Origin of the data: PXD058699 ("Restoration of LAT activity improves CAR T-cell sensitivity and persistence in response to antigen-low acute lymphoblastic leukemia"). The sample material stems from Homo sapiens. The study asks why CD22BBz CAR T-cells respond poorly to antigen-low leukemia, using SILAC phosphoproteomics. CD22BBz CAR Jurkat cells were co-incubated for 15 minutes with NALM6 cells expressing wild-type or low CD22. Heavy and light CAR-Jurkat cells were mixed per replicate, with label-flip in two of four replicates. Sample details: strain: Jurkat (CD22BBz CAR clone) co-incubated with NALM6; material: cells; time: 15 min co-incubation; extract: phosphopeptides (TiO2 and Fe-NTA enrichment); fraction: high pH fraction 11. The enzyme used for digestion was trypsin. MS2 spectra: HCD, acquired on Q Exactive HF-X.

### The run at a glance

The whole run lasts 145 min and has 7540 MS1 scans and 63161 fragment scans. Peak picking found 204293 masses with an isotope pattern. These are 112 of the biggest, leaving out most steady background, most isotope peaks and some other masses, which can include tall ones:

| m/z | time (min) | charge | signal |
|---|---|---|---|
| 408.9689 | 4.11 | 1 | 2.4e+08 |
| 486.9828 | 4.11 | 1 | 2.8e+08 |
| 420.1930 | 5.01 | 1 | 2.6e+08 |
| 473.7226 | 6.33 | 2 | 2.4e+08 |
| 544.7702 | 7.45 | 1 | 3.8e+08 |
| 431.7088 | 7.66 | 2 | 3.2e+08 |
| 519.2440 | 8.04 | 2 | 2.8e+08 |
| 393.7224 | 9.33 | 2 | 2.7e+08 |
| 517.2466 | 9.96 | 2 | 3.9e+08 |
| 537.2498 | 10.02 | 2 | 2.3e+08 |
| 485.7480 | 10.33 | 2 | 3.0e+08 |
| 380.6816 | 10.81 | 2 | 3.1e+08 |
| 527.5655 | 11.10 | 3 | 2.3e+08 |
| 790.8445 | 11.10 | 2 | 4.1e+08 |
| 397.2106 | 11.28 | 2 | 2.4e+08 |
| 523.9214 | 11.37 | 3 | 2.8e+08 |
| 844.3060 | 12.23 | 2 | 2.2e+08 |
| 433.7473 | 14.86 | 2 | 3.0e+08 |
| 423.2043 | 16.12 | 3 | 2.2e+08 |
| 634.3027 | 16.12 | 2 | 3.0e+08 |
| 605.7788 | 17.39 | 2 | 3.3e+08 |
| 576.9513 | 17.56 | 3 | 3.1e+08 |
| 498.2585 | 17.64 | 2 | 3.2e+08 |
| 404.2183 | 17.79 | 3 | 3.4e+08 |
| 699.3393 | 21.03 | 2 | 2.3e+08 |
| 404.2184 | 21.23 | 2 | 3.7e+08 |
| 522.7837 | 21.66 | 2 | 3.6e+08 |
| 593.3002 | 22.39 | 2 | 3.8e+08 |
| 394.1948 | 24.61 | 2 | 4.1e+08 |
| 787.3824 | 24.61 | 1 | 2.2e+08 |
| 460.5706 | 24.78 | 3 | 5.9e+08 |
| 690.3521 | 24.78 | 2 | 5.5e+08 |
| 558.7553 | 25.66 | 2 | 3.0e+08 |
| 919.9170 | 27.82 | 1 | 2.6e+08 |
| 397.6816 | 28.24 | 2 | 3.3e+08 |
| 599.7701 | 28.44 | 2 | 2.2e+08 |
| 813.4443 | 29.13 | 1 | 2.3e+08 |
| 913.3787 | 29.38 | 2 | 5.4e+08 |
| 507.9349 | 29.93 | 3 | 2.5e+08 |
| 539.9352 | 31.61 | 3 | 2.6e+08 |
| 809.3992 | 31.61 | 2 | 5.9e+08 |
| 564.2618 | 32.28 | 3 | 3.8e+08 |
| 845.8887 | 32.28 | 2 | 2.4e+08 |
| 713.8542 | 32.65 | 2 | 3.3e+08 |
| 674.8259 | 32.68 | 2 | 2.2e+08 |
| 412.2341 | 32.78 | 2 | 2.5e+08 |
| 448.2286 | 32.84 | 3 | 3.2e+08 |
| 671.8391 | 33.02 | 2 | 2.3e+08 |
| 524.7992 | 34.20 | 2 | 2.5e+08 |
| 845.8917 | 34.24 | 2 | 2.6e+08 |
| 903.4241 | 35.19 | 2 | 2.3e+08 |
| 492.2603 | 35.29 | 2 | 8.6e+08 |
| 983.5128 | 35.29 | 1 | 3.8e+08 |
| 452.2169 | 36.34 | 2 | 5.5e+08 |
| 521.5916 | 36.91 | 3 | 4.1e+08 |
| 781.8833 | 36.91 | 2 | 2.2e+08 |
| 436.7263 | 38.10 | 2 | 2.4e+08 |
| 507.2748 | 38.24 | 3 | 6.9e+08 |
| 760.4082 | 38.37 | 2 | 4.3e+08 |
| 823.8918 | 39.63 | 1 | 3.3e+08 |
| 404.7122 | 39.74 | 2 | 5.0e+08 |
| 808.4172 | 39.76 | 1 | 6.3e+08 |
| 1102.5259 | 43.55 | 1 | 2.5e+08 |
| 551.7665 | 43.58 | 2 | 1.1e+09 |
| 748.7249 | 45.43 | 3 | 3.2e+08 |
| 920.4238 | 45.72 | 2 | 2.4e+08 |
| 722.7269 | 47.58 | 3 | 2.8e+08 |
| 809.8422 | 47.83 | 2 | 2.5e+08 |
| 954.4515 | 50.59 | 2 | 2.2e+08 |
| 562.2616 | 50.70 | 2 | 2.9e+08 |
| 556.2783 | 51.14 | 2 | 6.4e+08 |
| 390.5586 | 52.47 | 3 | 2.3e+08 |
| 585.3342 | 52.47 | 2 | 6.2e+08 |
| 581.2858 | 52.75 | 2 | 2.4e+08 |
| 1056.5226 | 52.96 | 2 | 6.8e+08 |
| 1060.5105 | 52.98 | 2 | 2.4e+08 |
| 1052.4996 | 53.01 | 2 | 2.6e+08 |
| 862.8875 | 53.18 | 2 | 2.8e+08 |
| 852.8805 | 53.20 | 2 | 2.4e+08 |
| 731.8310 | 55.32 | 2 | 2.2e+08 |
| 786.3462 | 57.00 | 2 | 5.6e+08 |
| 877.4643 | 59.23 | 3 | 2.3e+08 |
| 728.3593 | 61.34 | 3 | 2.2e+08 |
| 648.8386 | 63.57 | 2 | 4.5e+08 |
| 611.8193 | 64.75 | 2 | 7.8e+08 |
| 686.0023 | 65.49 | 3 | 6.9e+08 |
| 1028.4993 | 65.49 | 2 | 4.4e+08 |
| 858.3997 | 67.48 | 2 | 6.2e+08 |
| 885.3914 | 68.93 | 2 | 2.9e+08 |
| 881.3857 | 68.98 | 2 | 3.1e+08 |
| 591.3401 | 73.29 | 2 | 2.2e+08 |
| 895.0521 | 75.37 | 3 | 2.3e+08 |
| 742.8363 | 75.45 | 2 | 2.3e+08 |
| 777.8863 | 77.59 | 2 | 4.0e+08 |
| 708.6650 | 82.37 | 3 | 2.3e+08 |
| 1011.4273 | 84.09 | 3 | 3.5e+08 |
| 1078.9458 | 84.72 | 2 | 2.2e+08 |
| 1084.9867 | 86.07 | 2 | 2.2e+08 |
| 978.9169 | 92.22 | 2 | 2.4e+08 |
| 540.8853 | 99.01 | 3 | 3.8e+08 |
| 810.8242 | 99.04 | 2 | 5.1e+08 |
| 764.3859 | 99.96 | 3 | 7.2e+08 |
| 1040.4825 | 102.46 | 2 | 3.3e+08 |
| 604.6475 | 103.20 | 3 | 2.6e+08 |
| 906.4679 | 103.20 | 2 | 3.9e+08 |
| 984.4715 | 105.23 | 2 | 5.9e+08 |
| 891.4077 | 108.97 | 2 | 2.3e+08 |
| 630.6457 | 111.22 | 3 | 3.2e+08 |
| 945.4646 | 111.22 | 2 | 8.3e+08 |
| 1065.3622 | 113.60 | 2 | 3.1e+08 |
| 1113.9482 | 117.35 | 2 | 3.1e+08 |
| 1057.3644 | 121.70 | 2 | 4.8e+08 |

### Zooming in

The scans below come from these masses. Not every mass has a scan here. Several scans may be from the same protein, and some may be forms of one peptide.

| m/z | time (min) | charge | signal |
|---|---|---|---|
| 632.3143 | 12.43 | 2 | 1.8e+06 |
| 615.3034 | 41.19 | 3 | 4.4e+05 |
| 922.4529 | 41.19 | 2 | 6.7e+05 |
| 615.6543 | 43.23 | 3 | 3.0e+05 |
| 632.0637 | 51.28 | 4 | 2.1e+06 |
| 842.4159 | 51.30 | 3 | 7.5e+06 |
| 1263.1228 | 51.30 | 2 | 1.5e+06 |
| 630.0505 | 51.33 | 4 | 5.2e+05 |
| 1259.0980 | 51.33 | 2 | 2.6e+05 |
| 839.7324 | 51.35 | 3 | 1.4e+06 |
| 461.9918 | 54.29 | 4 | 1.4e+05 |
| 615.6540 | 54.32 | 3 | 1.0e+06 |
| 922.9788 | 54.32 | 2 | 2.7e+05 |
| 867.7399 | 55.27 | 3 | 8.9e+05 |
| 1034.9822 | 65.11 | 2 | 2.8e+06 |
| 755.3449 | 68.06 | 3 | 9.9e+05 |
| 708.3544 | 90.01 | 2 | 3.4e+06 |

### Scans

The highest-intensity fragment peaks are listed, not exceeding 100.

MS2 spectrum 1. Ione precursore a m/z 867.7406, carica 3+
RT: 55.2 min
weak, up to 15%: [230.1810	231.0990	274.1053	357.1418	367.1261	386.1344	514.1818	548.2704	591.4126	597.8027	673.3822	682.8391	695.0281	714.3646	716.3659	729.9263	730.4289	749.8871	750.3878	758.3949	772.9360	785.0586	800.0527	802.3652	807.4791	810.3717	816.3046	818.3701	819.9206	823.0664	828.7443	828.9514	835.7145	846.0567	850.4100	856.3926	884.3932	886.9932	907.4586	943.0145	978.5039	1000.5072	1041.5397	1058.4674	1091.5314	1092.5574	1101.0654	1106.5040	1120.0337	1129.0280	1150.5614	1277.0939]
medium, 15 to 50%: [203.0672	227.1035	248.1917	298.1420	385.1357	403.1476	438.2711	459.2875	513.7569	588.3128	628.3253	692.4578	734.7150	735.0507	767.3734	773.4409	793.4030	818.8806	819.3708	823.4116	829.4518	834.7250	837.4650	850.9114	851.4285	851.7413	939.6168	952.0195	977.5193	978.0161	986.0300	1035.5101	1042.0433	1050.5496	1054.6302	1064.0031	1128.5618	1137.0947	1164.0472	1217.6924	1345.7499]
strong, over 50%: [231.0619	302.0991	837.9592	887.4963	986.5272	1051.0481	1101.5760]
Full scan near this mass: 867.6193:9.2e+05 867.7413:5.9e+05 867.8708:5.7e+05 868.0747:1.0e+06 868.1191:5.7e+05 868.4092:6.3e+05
Rank 1: DDATES(ph)EVESLQYDK(+4)DTK(+4)PNPK(+4) [0.99]
Ion assignments: y2 at 248.1917 | y4 at 459.2875 | y5 at 591.4126 | y6 at 692.4578 | y7 at 807.4791 | y9 at 1054.6302 | y10 at 1217.6924 | y11 at 1345.7499 | y11^2 at 673.3822 | y12^2 at 729.9263 | y13^2 at 773.4409 | y14^2 at 837.9592 | y15^2 at 887.4963 | y16^2 at 952.0195 | y17^2 at 1035.5101 | y19^2 at 1150.5614 | y19^3 at 767.3734 | b2 at 231.0619 | b3 at 302.0991 | b4 at 403.1476 | y2-H2O at 230.1810 | y14-H2O^2 at 828.9514 | y14-NH3^2 at 829.4518 | y16-H2O^2 at 943.0145 | y17-H3PO4^2 at 986.5272 | y18-H3PO4^2 at 1051.0481 | y18-NH3^2 at 1091.5314 | y19-H3PO4^2 at 1101.5760 | y20-H3PO4^2 at 1137.0947 | b4-H2O at 385.1357 | b5-H2O at 514.1818 | a2 at 203.0672 | a3 at 274.1053 | internal TE at 231.0990 | y12^2 M+1 at 730.4289

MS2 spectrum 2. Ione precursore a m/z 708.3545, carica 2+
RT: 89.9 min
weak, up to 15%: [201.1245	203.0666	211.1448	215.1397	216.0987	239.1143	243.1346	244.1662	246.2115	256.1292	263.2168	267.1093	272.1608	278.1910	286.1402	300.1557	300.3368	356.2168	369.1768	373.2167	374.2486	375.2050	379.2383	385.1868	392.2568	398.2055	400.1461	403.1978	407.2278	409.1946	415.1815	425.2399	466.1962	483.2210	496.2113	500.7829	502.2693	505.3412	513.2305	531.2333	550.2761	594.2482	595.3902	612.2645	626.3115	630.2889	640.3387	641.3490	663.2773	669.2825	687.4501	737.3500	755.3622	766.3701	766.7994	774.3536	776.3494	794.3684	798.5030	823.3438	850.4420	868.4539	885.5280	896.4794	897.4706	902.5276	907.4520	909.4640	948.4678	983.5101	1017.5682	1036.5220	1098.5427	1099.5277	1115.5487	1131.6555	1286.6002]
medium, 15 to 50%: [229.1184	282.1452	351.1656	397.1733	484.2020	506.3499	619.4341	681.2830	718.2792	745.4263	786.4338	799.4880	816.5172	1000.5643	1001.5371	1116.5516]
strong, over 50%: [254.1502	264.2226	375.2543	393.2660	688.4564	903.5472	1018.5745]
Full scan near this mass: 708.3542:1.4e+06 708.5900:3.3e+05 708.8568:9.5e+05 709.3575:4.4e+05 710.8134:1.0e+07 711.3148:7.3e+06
Rank 1: EGIDSQS(ph)LIELK(+4) [0.99]
Ion assignments: y2 at 264.2226 | y3 at 393.2660 | y4 at 506.3499 | y5 at 619.4341 | y6 at 786.4338 | y9 at 1116.5516 | b3 at 300.1557 | b4 at 415.1815 | y2-H2O at 246.2115 | y3-H2O at 375.2543 | y6-H3PO4 at 688.4564 | y7-H3PO4 at 816.5172 | y7-H2O at 896.4794 | y7-NH3 at 897.4706 | y8-H3PO4 at 903.5472 | y8-H2O at 983.5101 | y9-H3PO4 at 1018.5745 | y9-H2O at 1098.5427 | y9-NH3 at 1099.5277 | y10-H3PO4 at 1131.6555 | b3-H2O at 282.1452 | b4-H2O at 397.1733 | b5-H2O at 484.2020 | b6-H2O at 612.2645 | a3 at 272.1608 | internal ID-CO at 201.1245 | internal DS at 203.0666 | internal IE-CO at 215.1397 | internal SQ at 216.0987 | internal ID at 229.1184 | internal IE at 243.1346 | internal GID at 286.1402 | internal LIE at 356.2168

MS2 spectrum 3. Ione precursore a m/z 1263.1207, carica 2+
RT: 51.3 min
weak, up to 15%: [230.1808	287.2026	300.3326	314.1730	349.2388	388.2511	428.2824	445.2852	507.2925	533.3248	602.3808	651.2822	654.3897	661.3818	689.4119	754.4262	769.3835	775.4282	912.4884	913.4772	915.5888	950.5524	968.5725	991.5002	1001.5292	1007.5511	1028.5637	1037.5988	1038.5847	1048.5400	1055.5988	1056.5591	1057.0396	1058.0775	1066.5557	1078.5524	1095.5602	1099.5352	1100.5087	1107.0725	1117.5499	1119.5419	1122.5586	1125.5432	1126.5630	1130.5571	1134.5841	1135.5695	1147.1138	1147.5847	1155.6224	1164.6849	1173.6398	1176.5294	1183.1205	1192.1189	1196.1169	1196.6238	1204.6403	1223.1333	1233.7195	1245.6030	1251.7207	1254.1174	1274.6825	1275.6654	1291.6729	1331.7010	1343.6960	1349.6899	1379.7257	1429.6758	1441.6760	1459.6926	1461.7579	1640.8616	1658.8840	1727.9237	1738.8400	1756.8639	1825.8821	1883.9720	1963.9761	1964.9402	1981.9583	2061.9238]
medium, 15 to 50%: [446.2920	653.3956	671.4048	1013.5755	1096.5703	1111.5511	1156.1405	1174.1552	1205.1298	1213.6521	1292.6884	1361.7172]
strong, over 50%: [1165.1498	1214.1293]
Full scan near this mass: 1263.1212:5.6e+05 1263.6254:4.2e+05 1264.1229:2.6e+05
Rank 1: TLTGPK(+4)S(ph)PTVS(ph)PVPSHNQSPPTK(+4) [0.95]
Ion assignments: y3 at 349.2388 | y4 at 446.2920 | y5 at 533.3248 | y6 at 661.3818 | y7 at 775.4282 | y8 at 912.4884 | y10 at 1096.5703 | y12 at 1292.6884 | y13 at 1459.6926 | y16 at 1756.8639 | b6 at 602.3808 | b7 at 769.3835 | b10 at 1066.5557 | b13 at 1429.6758 | y4-H2O at 428.2824 | y10-H2O at 1078.5524 | y12-H2O at 1274.6825 | y12-NH3 at 1275.6654 | y13-H3PO4 at 1361.7172 | y13-H2O at 1441.6760 | y16-H3PO4 at 1658.8840 | y16-H2O at 1738.8400 | y17-H3PO4 at 1825.8821 | y21-H3PO4^2 at 1107.0725 | b7-H3PO4 at 671.4048 | b10-H3PO4 at 968.5725 | b10-H2O at 1048.5400 | b11-H3PO4 at 1135.5695 | b13-H3PO4 at 1331.7010 | b19-H3PO4 at 1981.9583 | b19-H2O at 2061.9238 | b19-H3PO4^2 at 991.5002 | prec-H3PO4^2 at 1214.1293 | prec-H2O^2 at 1254.1174 | internal PK(+4) at 230.1808 | internal GPK(+4) at 287.2026 | internal TGPK(+4) at 388.2511 | internal PSHNQS at 651.2822

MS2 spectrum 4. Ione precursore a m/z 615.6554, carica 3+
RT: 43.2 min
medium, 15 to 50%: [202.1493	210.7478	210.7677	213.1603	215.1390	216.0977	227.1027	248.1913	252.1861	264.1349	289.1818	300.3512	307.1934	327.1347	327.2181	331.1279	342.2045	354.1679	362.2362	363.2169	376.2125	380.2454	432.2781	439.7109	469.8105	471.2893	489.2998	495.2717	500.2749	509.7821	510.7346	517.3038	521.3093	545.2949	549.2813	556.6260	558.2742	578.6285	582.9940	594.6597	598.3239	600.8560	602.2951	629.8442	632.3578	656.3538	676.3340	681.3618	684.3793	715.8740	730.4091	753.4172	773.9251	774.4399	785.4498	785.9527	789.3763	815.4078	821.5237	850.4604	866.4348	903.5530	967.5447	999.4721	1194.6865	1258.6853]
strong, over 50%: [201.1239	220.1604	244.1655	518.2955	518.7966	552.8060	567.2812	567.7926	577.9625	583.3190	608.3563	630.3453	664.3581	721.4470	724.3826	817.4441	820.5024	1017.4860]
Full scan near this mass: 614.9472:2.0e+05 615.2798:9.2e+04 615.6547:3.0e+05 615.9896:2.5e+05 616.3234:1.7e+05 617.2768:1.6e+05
Rank 1: ISSK(+4)S(ph)PGHM(ox)VILDQTK(+4) [0.98]
Ion assignments: y2 at 252.1861 | y3 at 380.2454 | y4 at 495.2717 | y5 at 608.3563 | y6 at 721.4470 | y7 at 820.5024 | y8 at 967.5447 | y9^2 at 552.8060 | y11 at 1258.6853 | y11^2 at 629.8442 | y15^2 at 866.4348 | y15^3 at 577.9625 | b2 at 201.1239 | b8^2 at 439.7109 | y3-H2O at 362.2362 | y3-NH3 at 363.2169 | y8-CH4SO at 903.5530 | y11-CH4SO at 1194.6865 | y12-H3PO4^2 at 664.3581 | y13-H3PO4^2 at 730.4091 | y14-H3PO4^2 at 773.9251 | y15-H3PO4^2 at 817.4441 | b5-H3PO4 at 489.2998 | prec-H3PO4^3 at 582.9940 | internal SSK(+4)-H2O at 289.1818 | internal SSK(+4) at 307.1934 | internal ILD at 342.2045 | y11^2 M+1 at 630.3453

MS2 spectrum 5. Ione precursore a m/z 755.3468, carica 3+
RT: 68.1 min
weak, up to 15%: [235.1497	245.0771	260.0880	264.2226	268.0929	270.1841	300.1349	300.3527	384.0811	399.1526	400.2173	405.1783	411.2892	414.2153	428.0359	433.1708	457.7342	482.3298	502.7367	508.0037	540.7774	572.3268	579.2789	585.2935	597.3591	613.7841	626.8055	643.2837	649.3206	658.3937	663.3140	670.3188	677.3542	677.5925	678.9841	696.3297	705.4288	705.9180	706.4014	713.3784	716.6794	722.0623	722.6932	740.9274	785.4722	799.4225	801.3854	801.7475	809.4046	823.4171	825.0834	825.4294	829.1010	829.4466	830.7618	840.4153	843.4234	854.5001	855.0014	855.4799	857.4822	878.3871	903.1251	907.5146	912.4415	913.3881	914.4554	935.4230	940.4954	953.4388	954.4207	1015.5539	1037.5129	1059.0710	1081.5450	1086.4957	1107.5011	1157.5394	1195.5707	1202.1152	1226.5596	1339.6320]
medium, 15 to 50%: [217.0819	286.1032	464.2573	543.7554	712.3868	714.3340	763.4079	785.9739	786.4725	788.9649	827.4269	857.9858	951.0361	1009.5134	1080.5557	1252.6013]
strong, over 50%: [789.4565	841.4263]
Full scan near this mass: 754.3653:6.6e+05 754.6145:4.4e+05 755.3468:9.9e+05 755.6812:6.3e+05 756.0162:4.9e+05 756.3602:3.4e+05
Rank 1: K(+4)HEADELSGDAS(ph)VEDDAFIK(+4) [0.99]
Ion assignments: y2 at 264.2226 | y3 at 411.2892 | y4 at 482.3298 | y5 at 597.3591 | y6 at 712.3868 | y7 at 841.4263 | y8 at 940.4954 | y9 at 1107.5011 | b2 at 270.1841 | b5 at 585.2935 | b6 at 714.3340 | b7 at 827.4269 | b7^2 at 414.2153 | b8 at 914.4554 | b8^2 at 457.7342 | b10 at 1086.4957 | b10^2 at 543.7554 | b11 at 1157.5394 | b11^2 at 579.2789 | y7-H2O at 823.4171 | y9-H3PO4 at 1009.5134 | y10-H3PO4 at 1080.5557 | y10-H3PO4^2 at 540.7774 | y11-H3PO4 at 1195.5707 | y12-H3PO4 at 1252.6013 | y12-H3PO4^2 at 626.8055 | y13-H3PO4 at 1339.6320 | y13-H3PO4^2 at 670.3188 | b6-H2O at 696.3297 | b7-H2O at 809.4046 | b12-H3PO4 at 1226.5596 | b12-H3PO4^2 at 613.7841 | b13-H3PO4^2 at 663.3140 | b17-H3PO4^2 at 878.3871 | a7 at 799.4225 | prec-H3PO4^3 at 722.6932 | internal SGD at 260.0880

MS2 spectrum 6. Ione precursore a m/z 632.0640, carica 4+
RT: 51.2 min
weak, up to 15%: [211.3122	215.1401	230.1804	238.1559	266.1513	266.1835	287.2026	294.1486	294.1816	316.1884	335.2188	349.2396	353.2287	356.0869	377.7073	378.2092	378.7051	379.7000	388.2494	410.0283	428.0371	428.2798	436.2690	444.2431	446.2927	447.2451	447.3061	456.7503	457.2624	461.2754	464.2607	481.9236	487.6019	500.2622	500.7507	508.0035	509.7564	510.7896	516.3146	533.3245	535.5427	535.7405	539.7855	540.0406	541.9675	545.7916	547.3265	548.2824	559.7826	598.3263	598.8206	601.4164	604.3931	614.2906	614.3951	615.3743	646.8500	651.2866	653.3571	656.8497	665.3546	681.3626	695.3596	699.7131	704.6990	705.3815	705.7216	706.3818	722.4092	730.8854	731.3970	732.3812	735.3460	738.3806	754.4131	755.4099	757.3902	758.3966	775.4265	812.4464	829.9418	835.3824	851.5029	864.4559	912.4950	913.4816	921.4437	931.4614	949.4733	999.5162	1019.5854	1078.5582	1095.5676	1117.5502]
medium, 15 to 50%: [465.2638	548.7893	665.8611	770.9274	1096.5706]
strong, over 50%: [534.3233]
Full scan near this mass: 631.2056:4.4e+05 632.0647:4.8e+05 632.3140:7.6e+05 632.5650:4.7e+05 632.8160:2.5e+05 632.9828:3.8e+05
Same neutral mass as scan 3, at another charge and at about the same time. Shared peaks include that scan's y3, y4, y5, y7, y8 and y10.
Rank 1: TLTGPK(+4)S(ph)PTVS(ph)PVPSHNQSPPTK(+4) [0.95]
Ion assignments: y3 at 349.2396 | y4 at 446.2927 | y5 at 533.3245 | y7 at 775.4265 | y8 at 912.4950 | y8^2 at 456.7503 | y9 at 999.5162 | y9^2 at 500.2622 | y10 at 1096.5706 | y10^2 at 548.7893 | y11^2 at 598.3263 | y12^2 at 646.8500 | b2 at 215.1401 | b3 at 316.1884 | y4-H2O at 428.2798 | y7-NH3 at 758.3966 | y7-NH3^2 at 379.7000 | y10-H2O at 1078.5582 | y10-H2O^2 at 539.7855 | y13-H3PO4^2 at 681.3626 | y16-H3PO4^2 at 829.9418 | b9-H2O at 949.4733 | internal GPK(+4) at 287.2026 | internal PVP at 294.1816 | internal TGPK(+4) at 388.2494 | internal PSHNQS at 651.2866

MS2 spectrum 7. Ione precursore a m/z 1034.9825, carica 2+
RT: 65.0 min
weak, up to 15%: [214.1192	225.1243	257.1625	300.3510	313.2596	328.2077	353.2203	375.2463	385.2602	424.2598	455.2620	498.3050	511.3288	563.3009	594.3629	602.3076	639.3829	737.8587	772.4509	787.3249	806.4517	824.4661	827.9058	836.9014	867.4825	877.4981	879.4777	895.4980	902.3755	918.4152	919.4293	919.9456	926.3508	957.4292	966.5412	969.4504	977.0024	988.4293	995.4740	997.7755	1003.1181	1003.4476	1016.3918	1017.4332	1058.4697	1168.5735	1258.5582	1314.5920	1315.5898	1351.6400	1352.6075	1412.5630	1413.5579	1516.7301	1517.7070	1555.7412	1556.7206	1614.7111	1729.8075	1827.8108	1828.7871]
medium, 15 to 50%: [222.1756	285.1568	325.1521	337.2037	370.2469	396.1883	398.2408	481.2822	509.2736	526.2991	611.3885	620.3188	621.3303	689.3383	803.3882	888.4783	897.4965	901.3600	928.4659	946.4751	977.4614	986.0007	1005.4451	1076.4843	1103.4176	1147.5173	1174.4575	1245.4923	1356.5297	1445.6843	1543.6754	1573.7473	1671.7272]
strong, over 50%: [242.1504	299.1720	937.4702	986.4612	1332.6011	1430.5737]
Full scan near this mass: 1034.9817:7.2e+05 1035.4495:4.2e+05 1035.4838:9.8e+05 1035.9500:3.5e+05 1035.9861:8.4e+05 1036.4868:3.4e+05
Rank 1: LQGVGALGQAASDNS(ph)GPEDAK(+4) [0.99]
Ion assignments: y2 at 222.1756 | y3 at 337.2037 | y5 at 563.3009 | y6 at 620.3188 | y7 at 787.3249 | y8 at 901.3600 | y9 at 1016.3918 | y10 at 1103.4176 | y11 at 1174.4575 | y12 at 1245.4923 | y14 at 1430.5737 | y15 at 1543.6754 | y16 at 1614.7111 | y17 at 1671.7272 | y19 at 1827.8108 | b2 at 242.1504 | b3 at 299.1720 | b4 at 398.2408 | b5 at 455.2620 | b6 at 526.2991 | b7 at 639.3829 | b9 at 824.4661 | b10 at 895.4980 | b11 at 966.5412 | y6-H2O at 602.3076 | y7-H3PO4 at 689.3383 | y8-H3PO4 at 803.3882 | y9-H3PO4 at 918.4152 | y10-H3PO4 at 1005.4451 | y11-H3PO4 at 1076.4843 | y12-H3PO4 at 1147.5173 | y13-NH3 at 1356.5297 | y14-H3PO4 at 1332.6011 | y14-H2O at 1412.5630 | y14-NH3 at 1413.5579 | y15-H3PO4 at 1445.6843 | y16-H3PO4 at 1516.7301 | y17-H3PO4 at 1573.7473 | y18-H3PO4^2 at 836.9014 | y19-H3PO4 at 1729.8075 | b2-NH3 at 225.1243 | b6-NH3 at 509.2736 | b9-H2O at 806.4517 | b10-H2O at 877.4981 | a4 at 370.2469 | a6 at 498.3050 | a7 at 611.3885 | prec-H3PO4^2 at 986.0007 | internal GVG at 214.1192 | internal QGV at 285.1568

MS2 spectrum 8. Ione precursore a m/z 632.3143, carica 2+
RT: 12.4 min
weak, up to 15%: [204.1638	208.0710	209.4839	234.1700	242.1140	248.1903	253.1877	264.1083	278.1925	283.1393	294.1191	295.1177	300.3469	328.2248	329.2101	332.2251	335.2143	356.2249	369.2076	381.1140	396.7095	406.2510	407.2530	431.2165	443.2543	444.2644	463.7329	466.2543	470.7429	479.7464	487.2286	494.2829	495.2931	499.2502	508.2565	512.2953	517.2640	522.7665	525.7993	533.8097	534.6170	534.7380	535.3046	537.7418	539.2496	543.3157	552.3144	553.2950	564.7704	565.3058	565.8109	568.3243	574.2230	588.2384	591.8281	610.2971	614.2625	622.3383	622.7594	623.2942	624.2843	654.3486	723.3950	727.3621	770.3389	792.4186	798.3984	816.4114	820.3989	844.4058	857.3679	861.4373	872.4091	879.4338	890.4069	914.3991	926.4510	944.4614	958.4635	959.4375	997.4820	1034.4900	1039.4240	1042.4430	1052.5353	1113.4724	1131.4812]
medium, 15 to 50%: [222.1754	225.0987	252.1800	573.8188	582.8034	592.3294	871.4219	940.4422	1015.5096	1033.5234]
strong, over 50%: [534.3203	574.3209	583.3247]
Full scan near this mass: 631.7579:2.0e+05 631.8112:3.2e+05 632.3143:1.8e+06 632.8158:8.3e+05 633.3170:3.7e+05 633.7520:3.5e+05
Rank 1: K(+4)GPSS(ph)TGASGQAK(+4) [0.85]; or K(+4)GPS(ph)STGASGQAK(+4) [0.10]
These differ only in where the modification sits.
Ion assignments (top candidate): y2 at 222.1754 | y4 at 407.2530 | y5 at 494.2829 | y7 at 622.3383 | y8 at 723.3950 | y9 at 890.4069 | y11^2 at 537.7418 | y12 at 1131.4812 | b8 at 770.3389 | b9 at 857.3679 | b10 at 914.3991 | b11 at 1042.4430 | b12 at 1113.4724 | y2-H2O at 204.1638 | y3-H2O at 332.2251 | y9-H3PO4 at 792.4186 | y9-H3PO4^2 at 396.7095 | y10-H3PO4 at 879.4338 | y12-H3PO4 at 1033.5234 | y12-H3PO4^2 at 517.2640 | b4-H2O at 356.2249 | b5-H3PO4 at 443.2543 | b10-H3PO4 at 816.4114 | b11-H3PO4 at 944.4614 | b12-H3PO4 at 1015.5096 | b12-H3PO4^2 at 508.2565 | prec-H3PO4^2 at 583.3247 | internal GPS at 242.1140

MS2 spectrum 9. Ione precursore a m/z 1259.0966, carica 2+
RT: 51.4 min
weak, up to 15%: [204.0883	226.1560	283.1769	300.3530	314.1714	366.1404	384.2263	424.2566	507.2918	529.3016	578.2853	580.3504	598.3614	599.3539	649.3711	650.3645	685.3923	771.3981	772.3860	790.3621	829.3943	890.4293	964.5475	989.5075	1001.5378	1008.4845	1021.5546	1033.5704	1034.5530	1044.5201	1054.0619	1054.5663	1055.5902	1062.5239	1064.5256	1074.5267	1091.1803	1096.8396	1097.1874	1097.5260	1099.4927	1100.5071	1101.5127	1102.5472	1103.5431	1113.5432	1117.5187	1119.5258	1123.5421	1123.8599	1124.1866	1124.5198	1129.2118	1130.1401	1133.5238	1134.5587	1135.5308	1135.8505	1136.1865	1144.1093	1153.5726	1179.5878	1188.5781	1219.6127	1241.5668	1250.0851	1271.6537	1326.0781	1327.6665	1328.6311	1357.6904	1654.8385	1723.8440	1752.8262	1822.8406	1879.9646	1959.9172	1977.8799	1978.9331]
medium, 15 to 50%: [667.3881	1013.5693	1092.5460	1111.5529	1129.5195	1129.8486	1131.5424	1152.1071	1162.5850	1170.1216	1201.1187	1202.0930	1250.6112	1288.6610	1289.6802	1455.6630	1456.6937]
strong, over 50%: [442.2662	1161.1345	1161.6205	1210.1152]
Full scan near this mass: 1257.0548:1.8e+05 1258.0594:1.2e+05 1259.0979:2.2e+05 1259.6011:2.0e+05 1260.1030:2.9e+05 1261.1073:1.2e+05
Rank 1: T(ph)LTGPKSPTVS(ph)PVPSHNQSPPTK [0.55]; or TLTGPKS(ph)PTVS(ph)PVPSHNQSPPTK [0.30]
These differ only in where the modification sits.
Ion assignments (top candidate): y4 at 442.2662 | y5 at 529.3016 | y7 at 771.3981 | y10 at 1092.5460 | y12 at 1288.6610 | y13 at 1455.6630 | y16 at 1752.8262 | b10 at 1062.5239 | b21^2 at 1135.5308 | y4-H2O at 424.2566 | y10-H2O at 1074.5267 | y12-NH3 at 1271.6537 | y13-H3PO4 at 1357.6904 | y16-H3PO4 at 1654.8385 | y17-NH3 at 1822.8406 | y21-NH3^2 at 1103.5431 | b6-H3PO4 at 580.3504 | b10-H3PO4 at 964.5475 | b10-H2O at 1044.5201 | b11-H3PO4 at 1131.5424 | b13-H3PO4 at 1327.6665 | prec-H3PO4^2 at 1210.1152 | prec-H2O^2 at 1250.0851 | internal GPK at 283.1769 | internal TGPK at 384.2263

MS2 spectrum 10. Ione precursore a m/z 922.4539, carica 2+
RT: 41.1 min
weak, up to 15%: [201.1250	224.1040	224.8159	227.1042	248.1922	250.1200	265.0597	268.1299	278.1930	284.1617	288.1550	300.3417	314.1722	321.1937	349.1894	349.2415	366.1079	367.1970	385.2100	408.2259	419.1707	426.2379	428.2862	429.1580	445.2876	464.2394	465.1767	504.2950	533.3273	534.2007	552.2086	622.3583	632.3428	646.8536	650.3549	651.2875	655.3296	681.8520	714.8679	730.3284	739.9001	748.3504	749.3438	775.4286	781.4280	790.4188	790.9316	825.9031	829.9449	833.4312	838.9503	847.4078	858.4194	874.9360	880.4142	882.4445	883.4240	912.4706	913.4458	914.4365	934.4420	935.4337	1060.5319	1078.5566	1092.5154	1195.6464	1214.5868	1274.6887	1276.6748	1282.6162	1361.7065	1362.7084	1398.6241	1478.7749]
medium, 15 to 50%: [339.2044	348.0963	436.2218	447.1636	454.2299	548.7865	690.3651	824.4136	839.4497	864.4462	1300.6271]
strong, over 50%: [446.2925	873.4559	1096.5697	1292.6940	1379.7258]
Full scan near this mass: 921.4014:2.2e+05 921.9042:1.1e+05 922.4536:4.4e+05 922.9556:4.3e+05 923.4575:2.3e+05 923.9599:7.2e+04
Compared with scan 3, the neutral mass is about 681.33 Da lighter. Shared peaks include scan 3's y3, y4, y5, y7, y10 and y12.
Rank 1: S(ph)PTVSPVPSHNQSPPTK(+4) [0.99]
Ion assignments: y3 at 349.2415 | y4 at 446.2925 | y5 at 533.3273 | y7 at 775.4286 | y10 at 1096.5697 | y10^2 at 548.7865 | y11 at 1195.6464 | y12 at 1292.6940 | y12^2 at 646.8536 | y13 at 1379.7258 | y13^2 at 690.3651 | y14 at 1478.7749 | y14^2 at 739.9001 | y15^2 at 790.4188 | y16^2 at 838.9503 | b2 at 265.0597 | b3 at 366.1079 | b4 at 465.1767 | b5 at 552.2086 | b13 at 1398.6241 | y4-H2O at 428.2862 | y10-H2O at 1078.5566 | y12-H2O at 1274.6887 | y13-H2O at 1361.7065 | y13-NH3 at 1362.7084 | y13-NH3^2 at 681.8520 | y15-H2O^2 at 781.4280 | y16-H2O^2 at 829.9449 | b3-H3PO4 at 268.1299 | b3-H2O at 348.0963 | b4-H3PO4 at 367.1970 | b4-H2O at 447.1636 | b5-H3PO4 at 454.2299 | b5-H2O at 534.2007 | b7-H3PO4 at 650.3549 | b7-H2O at 730.3284 | b13-H3PO4 at 1300.6271 | prec-H3PO4^2 at 873.4559 | prec-H2O^2 at 913.4458 | internal TV at 201.1250 | internal VSP at 284.1617 | internal TVS at 288.1550 | internal PTVS at 385.2100 | internal PSHNQS at 651.2875 | y16^2 M+1 at 839.4497

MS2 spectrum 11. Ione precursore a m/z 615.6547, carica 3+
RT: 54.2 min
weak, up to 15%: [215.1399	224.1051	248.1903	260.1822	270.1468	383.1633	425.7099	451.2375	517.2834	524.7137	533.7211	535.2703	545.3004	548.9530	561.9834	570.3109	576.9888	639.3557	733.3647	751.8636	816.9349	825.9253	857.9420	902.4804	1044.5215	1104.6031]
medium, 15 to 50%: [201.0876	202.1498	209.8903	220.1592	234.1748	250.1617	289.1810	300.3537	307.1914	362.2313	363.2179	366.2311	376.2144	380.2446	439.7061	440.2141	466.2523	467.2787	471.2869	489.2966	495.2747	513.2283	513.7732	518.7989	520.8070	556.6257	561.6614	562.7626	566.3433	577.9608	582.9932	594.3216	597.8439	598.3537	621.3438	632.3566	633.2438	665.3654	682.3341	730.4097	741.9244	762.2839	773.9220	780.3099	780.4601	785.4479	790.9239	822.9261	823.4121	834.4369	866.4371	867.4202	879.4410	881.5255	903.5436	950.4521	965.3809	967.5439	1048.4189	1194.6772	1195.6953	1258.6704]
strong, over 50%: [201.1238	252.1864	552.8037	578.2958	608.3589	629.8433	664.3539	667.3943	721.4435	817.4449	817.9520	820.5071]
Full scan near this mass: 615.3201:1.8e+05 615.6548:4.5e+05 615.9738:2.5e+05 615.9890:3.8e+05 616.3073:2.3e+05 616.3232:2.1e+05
Same precursor as scan 4, but 11 min later. The peaks in common include that scan's y6, y7, y8, y9^2, y11, y11^2, y15^2 and y15^3.
Rank 1: ISSK(+4)S(ph)PGHM(ox)VILDQTK(+4) [0.99]
Ion assignments: y2 at 252.1864 | y3 at 380.2446 | y4 at 495.2747 | y5 at 608.3589 | y6 at 721.4435 | y7 at 820.5071 | y8 at 967.5439 | y9 at 1104.6031 | y9^2 at 552.8037 | y11 at 1258.6704 | y11^2 at 629.8433 | y14^2 at 822.9261 | y15^2 at 866.4371 | y15^3 at 577.9608 | b2 at 201.1238 | b8^2 at 439.7061 | b9^2 at 513.2283 | b10^2 at 562.7626 | b13^2 at 733.3647 | y2-H2O at 234.1748 | y3-H2O at 362.2313 | y3-NH3 at 363.2179 | y8-CH4SO at 903.5436 | y9-CH4SO^2 at 520.8070 | y11-CH4SO at 1194.6772 | y11-CH4SO^2 at 597.8439 | y12-H3PO4^2 at 664.3539 | y13-H3PO4^2 at 730.4097 | y14-H3PO4^2 at 773.9220 | y14-CH4SO^2 at 790.9239 | y15-H3PO4^2 at 817.4449 | y15-CH4SO^2 at 834.4369 | b3-H2O at 270.1468 | b5-H3PO4 at 489.2966 | b10-H3PO4^2 at 513.7732 | b11-H3PO4^2 at 570.3109 | prec-H3PO4^3 at 582.9932 | prec-CH4SO^3 at 594.3216 | internal SK(+4)-H2O at 202.1498 | internal SK(+4) at 220.1592 | internal SSK(+4)-H2O at 289.1810 | internal SSK(+4) at 307.1914 | y15^3 M+1 at 578.2958 | y15-H3PO4^2 M+1 at 817.9520

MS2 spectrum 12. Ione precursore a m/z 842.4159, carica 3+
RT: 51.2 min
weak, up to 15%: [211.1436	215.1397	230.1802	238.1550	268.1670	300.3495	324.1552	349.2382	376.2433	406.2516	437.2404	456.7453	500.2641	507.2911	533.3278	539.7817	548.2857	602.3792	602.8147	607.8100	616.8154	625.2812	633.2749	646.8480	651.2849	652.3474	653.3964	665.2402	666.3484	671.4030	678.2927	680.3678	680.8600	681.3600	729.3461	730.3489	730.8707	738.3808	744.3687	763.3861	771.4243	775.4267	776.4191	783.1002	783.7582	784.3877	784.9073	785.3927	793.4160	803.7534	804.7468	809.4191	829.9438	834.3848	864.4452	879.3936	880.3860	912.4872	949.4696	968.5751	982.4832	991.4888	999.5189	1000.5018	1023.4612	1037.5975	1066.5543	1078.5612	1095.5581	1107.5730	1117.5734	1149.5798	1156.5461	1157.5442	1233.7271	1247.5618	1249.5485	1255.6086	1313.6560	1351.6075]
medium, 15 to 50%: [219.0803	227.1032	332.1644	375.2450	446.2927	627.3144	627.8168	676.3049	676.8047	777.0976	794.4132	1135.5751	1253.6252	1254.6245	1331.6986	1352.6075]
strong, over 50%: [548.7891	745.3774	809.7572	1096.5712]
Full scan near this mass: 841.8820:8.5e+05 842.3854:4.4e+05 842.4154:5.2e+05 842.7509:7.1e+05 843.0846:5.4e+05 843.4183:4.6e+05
The same neutral mass as scan 3, at another charge and at about the same time. Recurring here: that scan's b6, b10, y3, y4, y5, y7, y8 and y10.
Rank 1: TLTGPK(+4)S(ph)PTVS(ph)PVPSHNQSPPTK(+4) [0.90]; or TLT(ph)GPK(+4)SPTVS(ph)PVPSHNQSPPTK(+4) [0.05]
These differ only in where the modification sits.
Ion assignments (top candidate): y3 at 349.2382 | y4 at 446.2927 | y5 at 533.3278 | y7 at 775.4267 | y8 at 912.4872 | y8^2 at 456.7453 | y9 at 999.5189 | y9^2 at 500.2641 | y10 at 1096.5712 | y10^2 at 548.7891 | y12^2 at 646.8480 | y13^2 at 730.3489 | b2 at 215.1397 | b6 at 602.3792 | b10 at 1066.5543 | y9-NH3 at 982.4832 | y10-H2O at 1078.5612 | y10-H2O^2 at 539.7817 | y13-H3PO4^2 at 681.3600 | y16-H3PO4^2 at 829.9438 | b7-H3PO4 at 671.4030 | b9-H2O at 949.4696 | b10-H3PO4 at 968.5751 | b11-H3PO4 at 1135.5751 | b12-H3PO4^2 at 616.8154 | b13-H3PO4 at 1331.6986 | b13-H3PO4^2 at 666.3484 | b19-H3PO4^2 at 991.4888 | prec-H3PO4^3 at 809.7572 | internal PSHNQS at 651.2849

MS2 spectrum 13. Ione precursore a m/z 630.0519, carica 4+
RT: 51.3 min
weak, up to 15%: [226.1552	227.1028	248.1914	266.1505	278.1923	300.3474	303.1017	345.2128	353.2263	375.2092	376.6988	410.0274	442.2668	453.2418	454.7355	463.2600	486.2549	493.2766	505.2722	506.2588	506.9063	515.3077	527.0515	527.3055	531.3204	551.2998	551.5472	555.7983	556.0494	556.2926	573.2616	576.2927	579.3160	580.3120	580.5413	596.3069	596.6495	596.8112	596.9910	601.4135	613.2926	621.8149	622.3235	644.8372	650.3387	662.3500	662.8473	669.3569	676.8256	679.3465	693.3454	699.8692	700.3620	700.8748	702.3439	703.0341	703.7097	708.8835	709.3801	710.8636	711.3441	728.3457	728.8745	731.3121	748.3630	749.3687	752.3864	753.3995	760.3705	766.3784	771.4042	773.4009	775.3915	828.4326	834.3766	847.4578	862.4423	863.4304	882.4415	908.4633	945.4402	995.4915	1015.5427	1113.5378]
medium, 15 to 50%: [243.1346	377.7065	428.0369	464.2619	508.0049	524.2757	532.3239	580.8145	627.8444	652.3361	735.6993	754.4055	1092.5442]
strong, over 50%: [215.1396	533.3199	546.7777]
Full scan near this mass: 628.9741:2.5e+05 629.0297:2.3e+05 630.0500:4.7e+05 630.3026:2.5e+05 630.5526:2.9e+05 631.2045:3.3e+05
Rank 1: TLTGPKS(ph)PTVS(ph)PVPSHNQSPPTK [0.90]
Ion assignments: y3 at 345.2128 | y4 at 442.2668 | y7 at 771.4042 | y8 at 908.4633 | y8^2 at 454.7355 | y9 at 995.4915 | y10 at 1092.5442 | y10^2 at 546.7777 | y11^2 at 596.3069 | y12^2 at 644.8372 | y13^2 at 728.3457 | b2 at 215.1396 | y7-H2O at 753.3995 | y13-H3PO4^2 at 679.3465 | y14-H3PO4^2 at 728.8745 | b9-H2O at 945.4402 | y11^2 M+1 at 596.8112

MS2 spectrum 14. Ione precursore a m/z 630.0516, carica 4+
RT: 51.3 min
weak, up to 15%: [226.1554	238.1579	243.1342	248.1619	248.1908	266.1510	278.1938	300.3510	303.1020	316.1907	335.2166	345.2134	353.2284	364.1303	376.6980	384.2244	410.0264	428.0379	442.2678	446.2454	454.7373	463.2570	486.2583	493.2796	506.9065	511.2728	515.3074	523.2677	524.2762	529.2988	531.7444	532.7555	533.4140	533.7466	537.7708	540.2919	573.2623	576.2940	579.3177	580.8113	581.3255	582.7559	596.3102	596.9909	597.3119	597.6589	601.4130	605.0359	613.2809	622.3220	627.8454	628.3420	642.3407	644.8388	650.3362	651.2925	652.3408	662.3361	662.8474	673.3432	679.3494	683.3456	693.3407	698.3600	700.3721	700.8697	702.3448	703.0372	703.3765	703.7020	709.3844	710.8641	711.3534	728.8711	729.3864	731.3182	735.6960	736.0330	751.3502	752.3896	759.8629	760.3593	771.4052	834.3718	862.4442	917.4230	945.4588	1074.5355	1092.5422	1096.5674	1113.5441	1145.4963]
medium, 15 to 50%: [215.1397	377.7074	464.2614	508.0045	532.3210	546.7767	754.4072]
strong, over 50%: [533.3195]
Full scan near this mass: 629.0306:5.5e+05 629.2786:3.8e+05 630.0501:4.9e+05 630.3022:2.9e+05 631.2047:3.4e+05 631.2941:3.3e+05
The same precursor as scan 13 and at about the same time. Recurring here: scan 13's y3, y4, y7, y8^2, y10, y10^2, y11^2 and y12^2.
Rank 1: TLTGPKS(ph)PTVS(ph)PVPSHNQSPPTK [0.90]; or TLTGPKSPT(ph)VS(ph)PVPSHNQSPPTK [0.05]
These differ only in where the modification sits.
Ion assignments (top candidate): y2 at 248.1619 | y3 at 345.2134 | y4 at 442.2678 | y5 at 529.2988 | y7 at 771.4052 | y8^2 at 454.7373 | y10 at 1092.5422 | y10^2 at 546.7767 | y11^2 at 596.3102 | y12^2 at 644.8388 | b2 at 215.1397 | b3 at 316.1907 | y10-H2O at 1074.5355 | y10-H2O^2 at 537.7708 | y13-H3PO4^2 at 679.3494 | b6-NH3 at 581.3255 | b9-H2O at 945.4588

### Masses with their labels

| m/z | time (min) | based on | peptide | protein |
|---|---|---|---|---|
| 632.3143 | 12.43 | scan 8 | K(+4)GPSS(ph)TGASGQAK(+4) (site uncertain) | SLTM |
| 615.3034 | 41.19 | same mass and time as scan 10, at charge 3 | S(ph)PTVSPVPSHNQSPPTK(+4) | CEP120 |
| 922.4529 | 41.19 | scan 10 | S(ph)PTVSPVPSHNQSPPTK(+4) | CEP120 |
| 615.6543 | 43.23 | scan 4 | ISSK(+4)S(ph)PGHM(ox)VILDQTK(+4) | SLTM |
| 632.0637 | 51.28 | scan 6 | TLTGPK(+4)S(ph)PTVS(ph)PVPSHNQSPPTK(+4) | CEP120 |
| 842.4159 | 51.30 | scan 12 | TLTGPK(+4)S(ph)PTVS(ph)PVPSHNQSPPTK(+4) (site uncertain) | CEP120 |
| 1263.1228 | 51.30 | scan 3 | TLTGPK(+4)S(ph)PTVS(ph)PVPSHNQSPPTK(+4) | CEP120 |
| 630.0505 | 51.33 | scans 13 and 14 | TLTGPKS(ph)PTVS(ph)PVPSHNQSPPTK | CEP120 |
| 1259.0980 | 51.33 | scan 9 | T(ph)LTGPKSPTVS(ph)PVPSHNQSPPTK (site uncertain) | CEP120 |
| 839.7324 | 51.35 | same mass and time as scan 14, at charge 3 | TLTGPKS(ph)PTVS(ph)PVPSHNQSPPTK (site uncertain) | CEP120 |
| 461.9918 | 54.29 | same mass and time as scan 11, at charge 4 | ISSK(+4)S(ph)PGHM(ox)VILDQTK(+4) | SLTM |
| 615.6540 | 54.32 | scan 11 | ISSK(+4)S(ph)PGHM(ox)VILDQTK(+4) | SLTM |
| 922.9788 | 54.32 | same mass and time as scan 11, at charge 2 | ISSK(+4)S(ph)PGHM(ox)VILDQTK(+4) | SLTM |
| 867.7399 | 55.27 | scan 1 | DDATES(ph)EVESLQYDK(+4)DTK(+4)PNPK(+4) | CEP120 |
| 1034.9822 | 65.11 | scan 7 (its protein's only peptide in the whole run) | LQGVGALGQAASDNS(ph)GPEDAK(+4) | NOMO2 (or a close relative) (rests on one peptide) |
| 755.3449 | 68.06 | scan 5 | K(+4)HEADELSGDAS(ph)VEDDAFIK(+4) | SLTM |
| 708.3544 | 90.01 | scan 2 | EGIDSQS(ph)LIELK(+4) | CEP120 |

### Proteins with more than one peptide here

- Scans 1, 2, 3, 6, 9, 10, 12, 13 and 14: 4 peptides of Centrosomal protein of 120 kDa (CEP120, Q8N960). These scans cover residues 341-352 and 374-418 of its 986 residues.
- Scans 4, 5, 8 and 11: 3 peptides of SAFB-like transcription modulator (SLTM, Q9NWH9). These scans cover residues 86-105, 340-352 and 549-564 of its 1034 residues.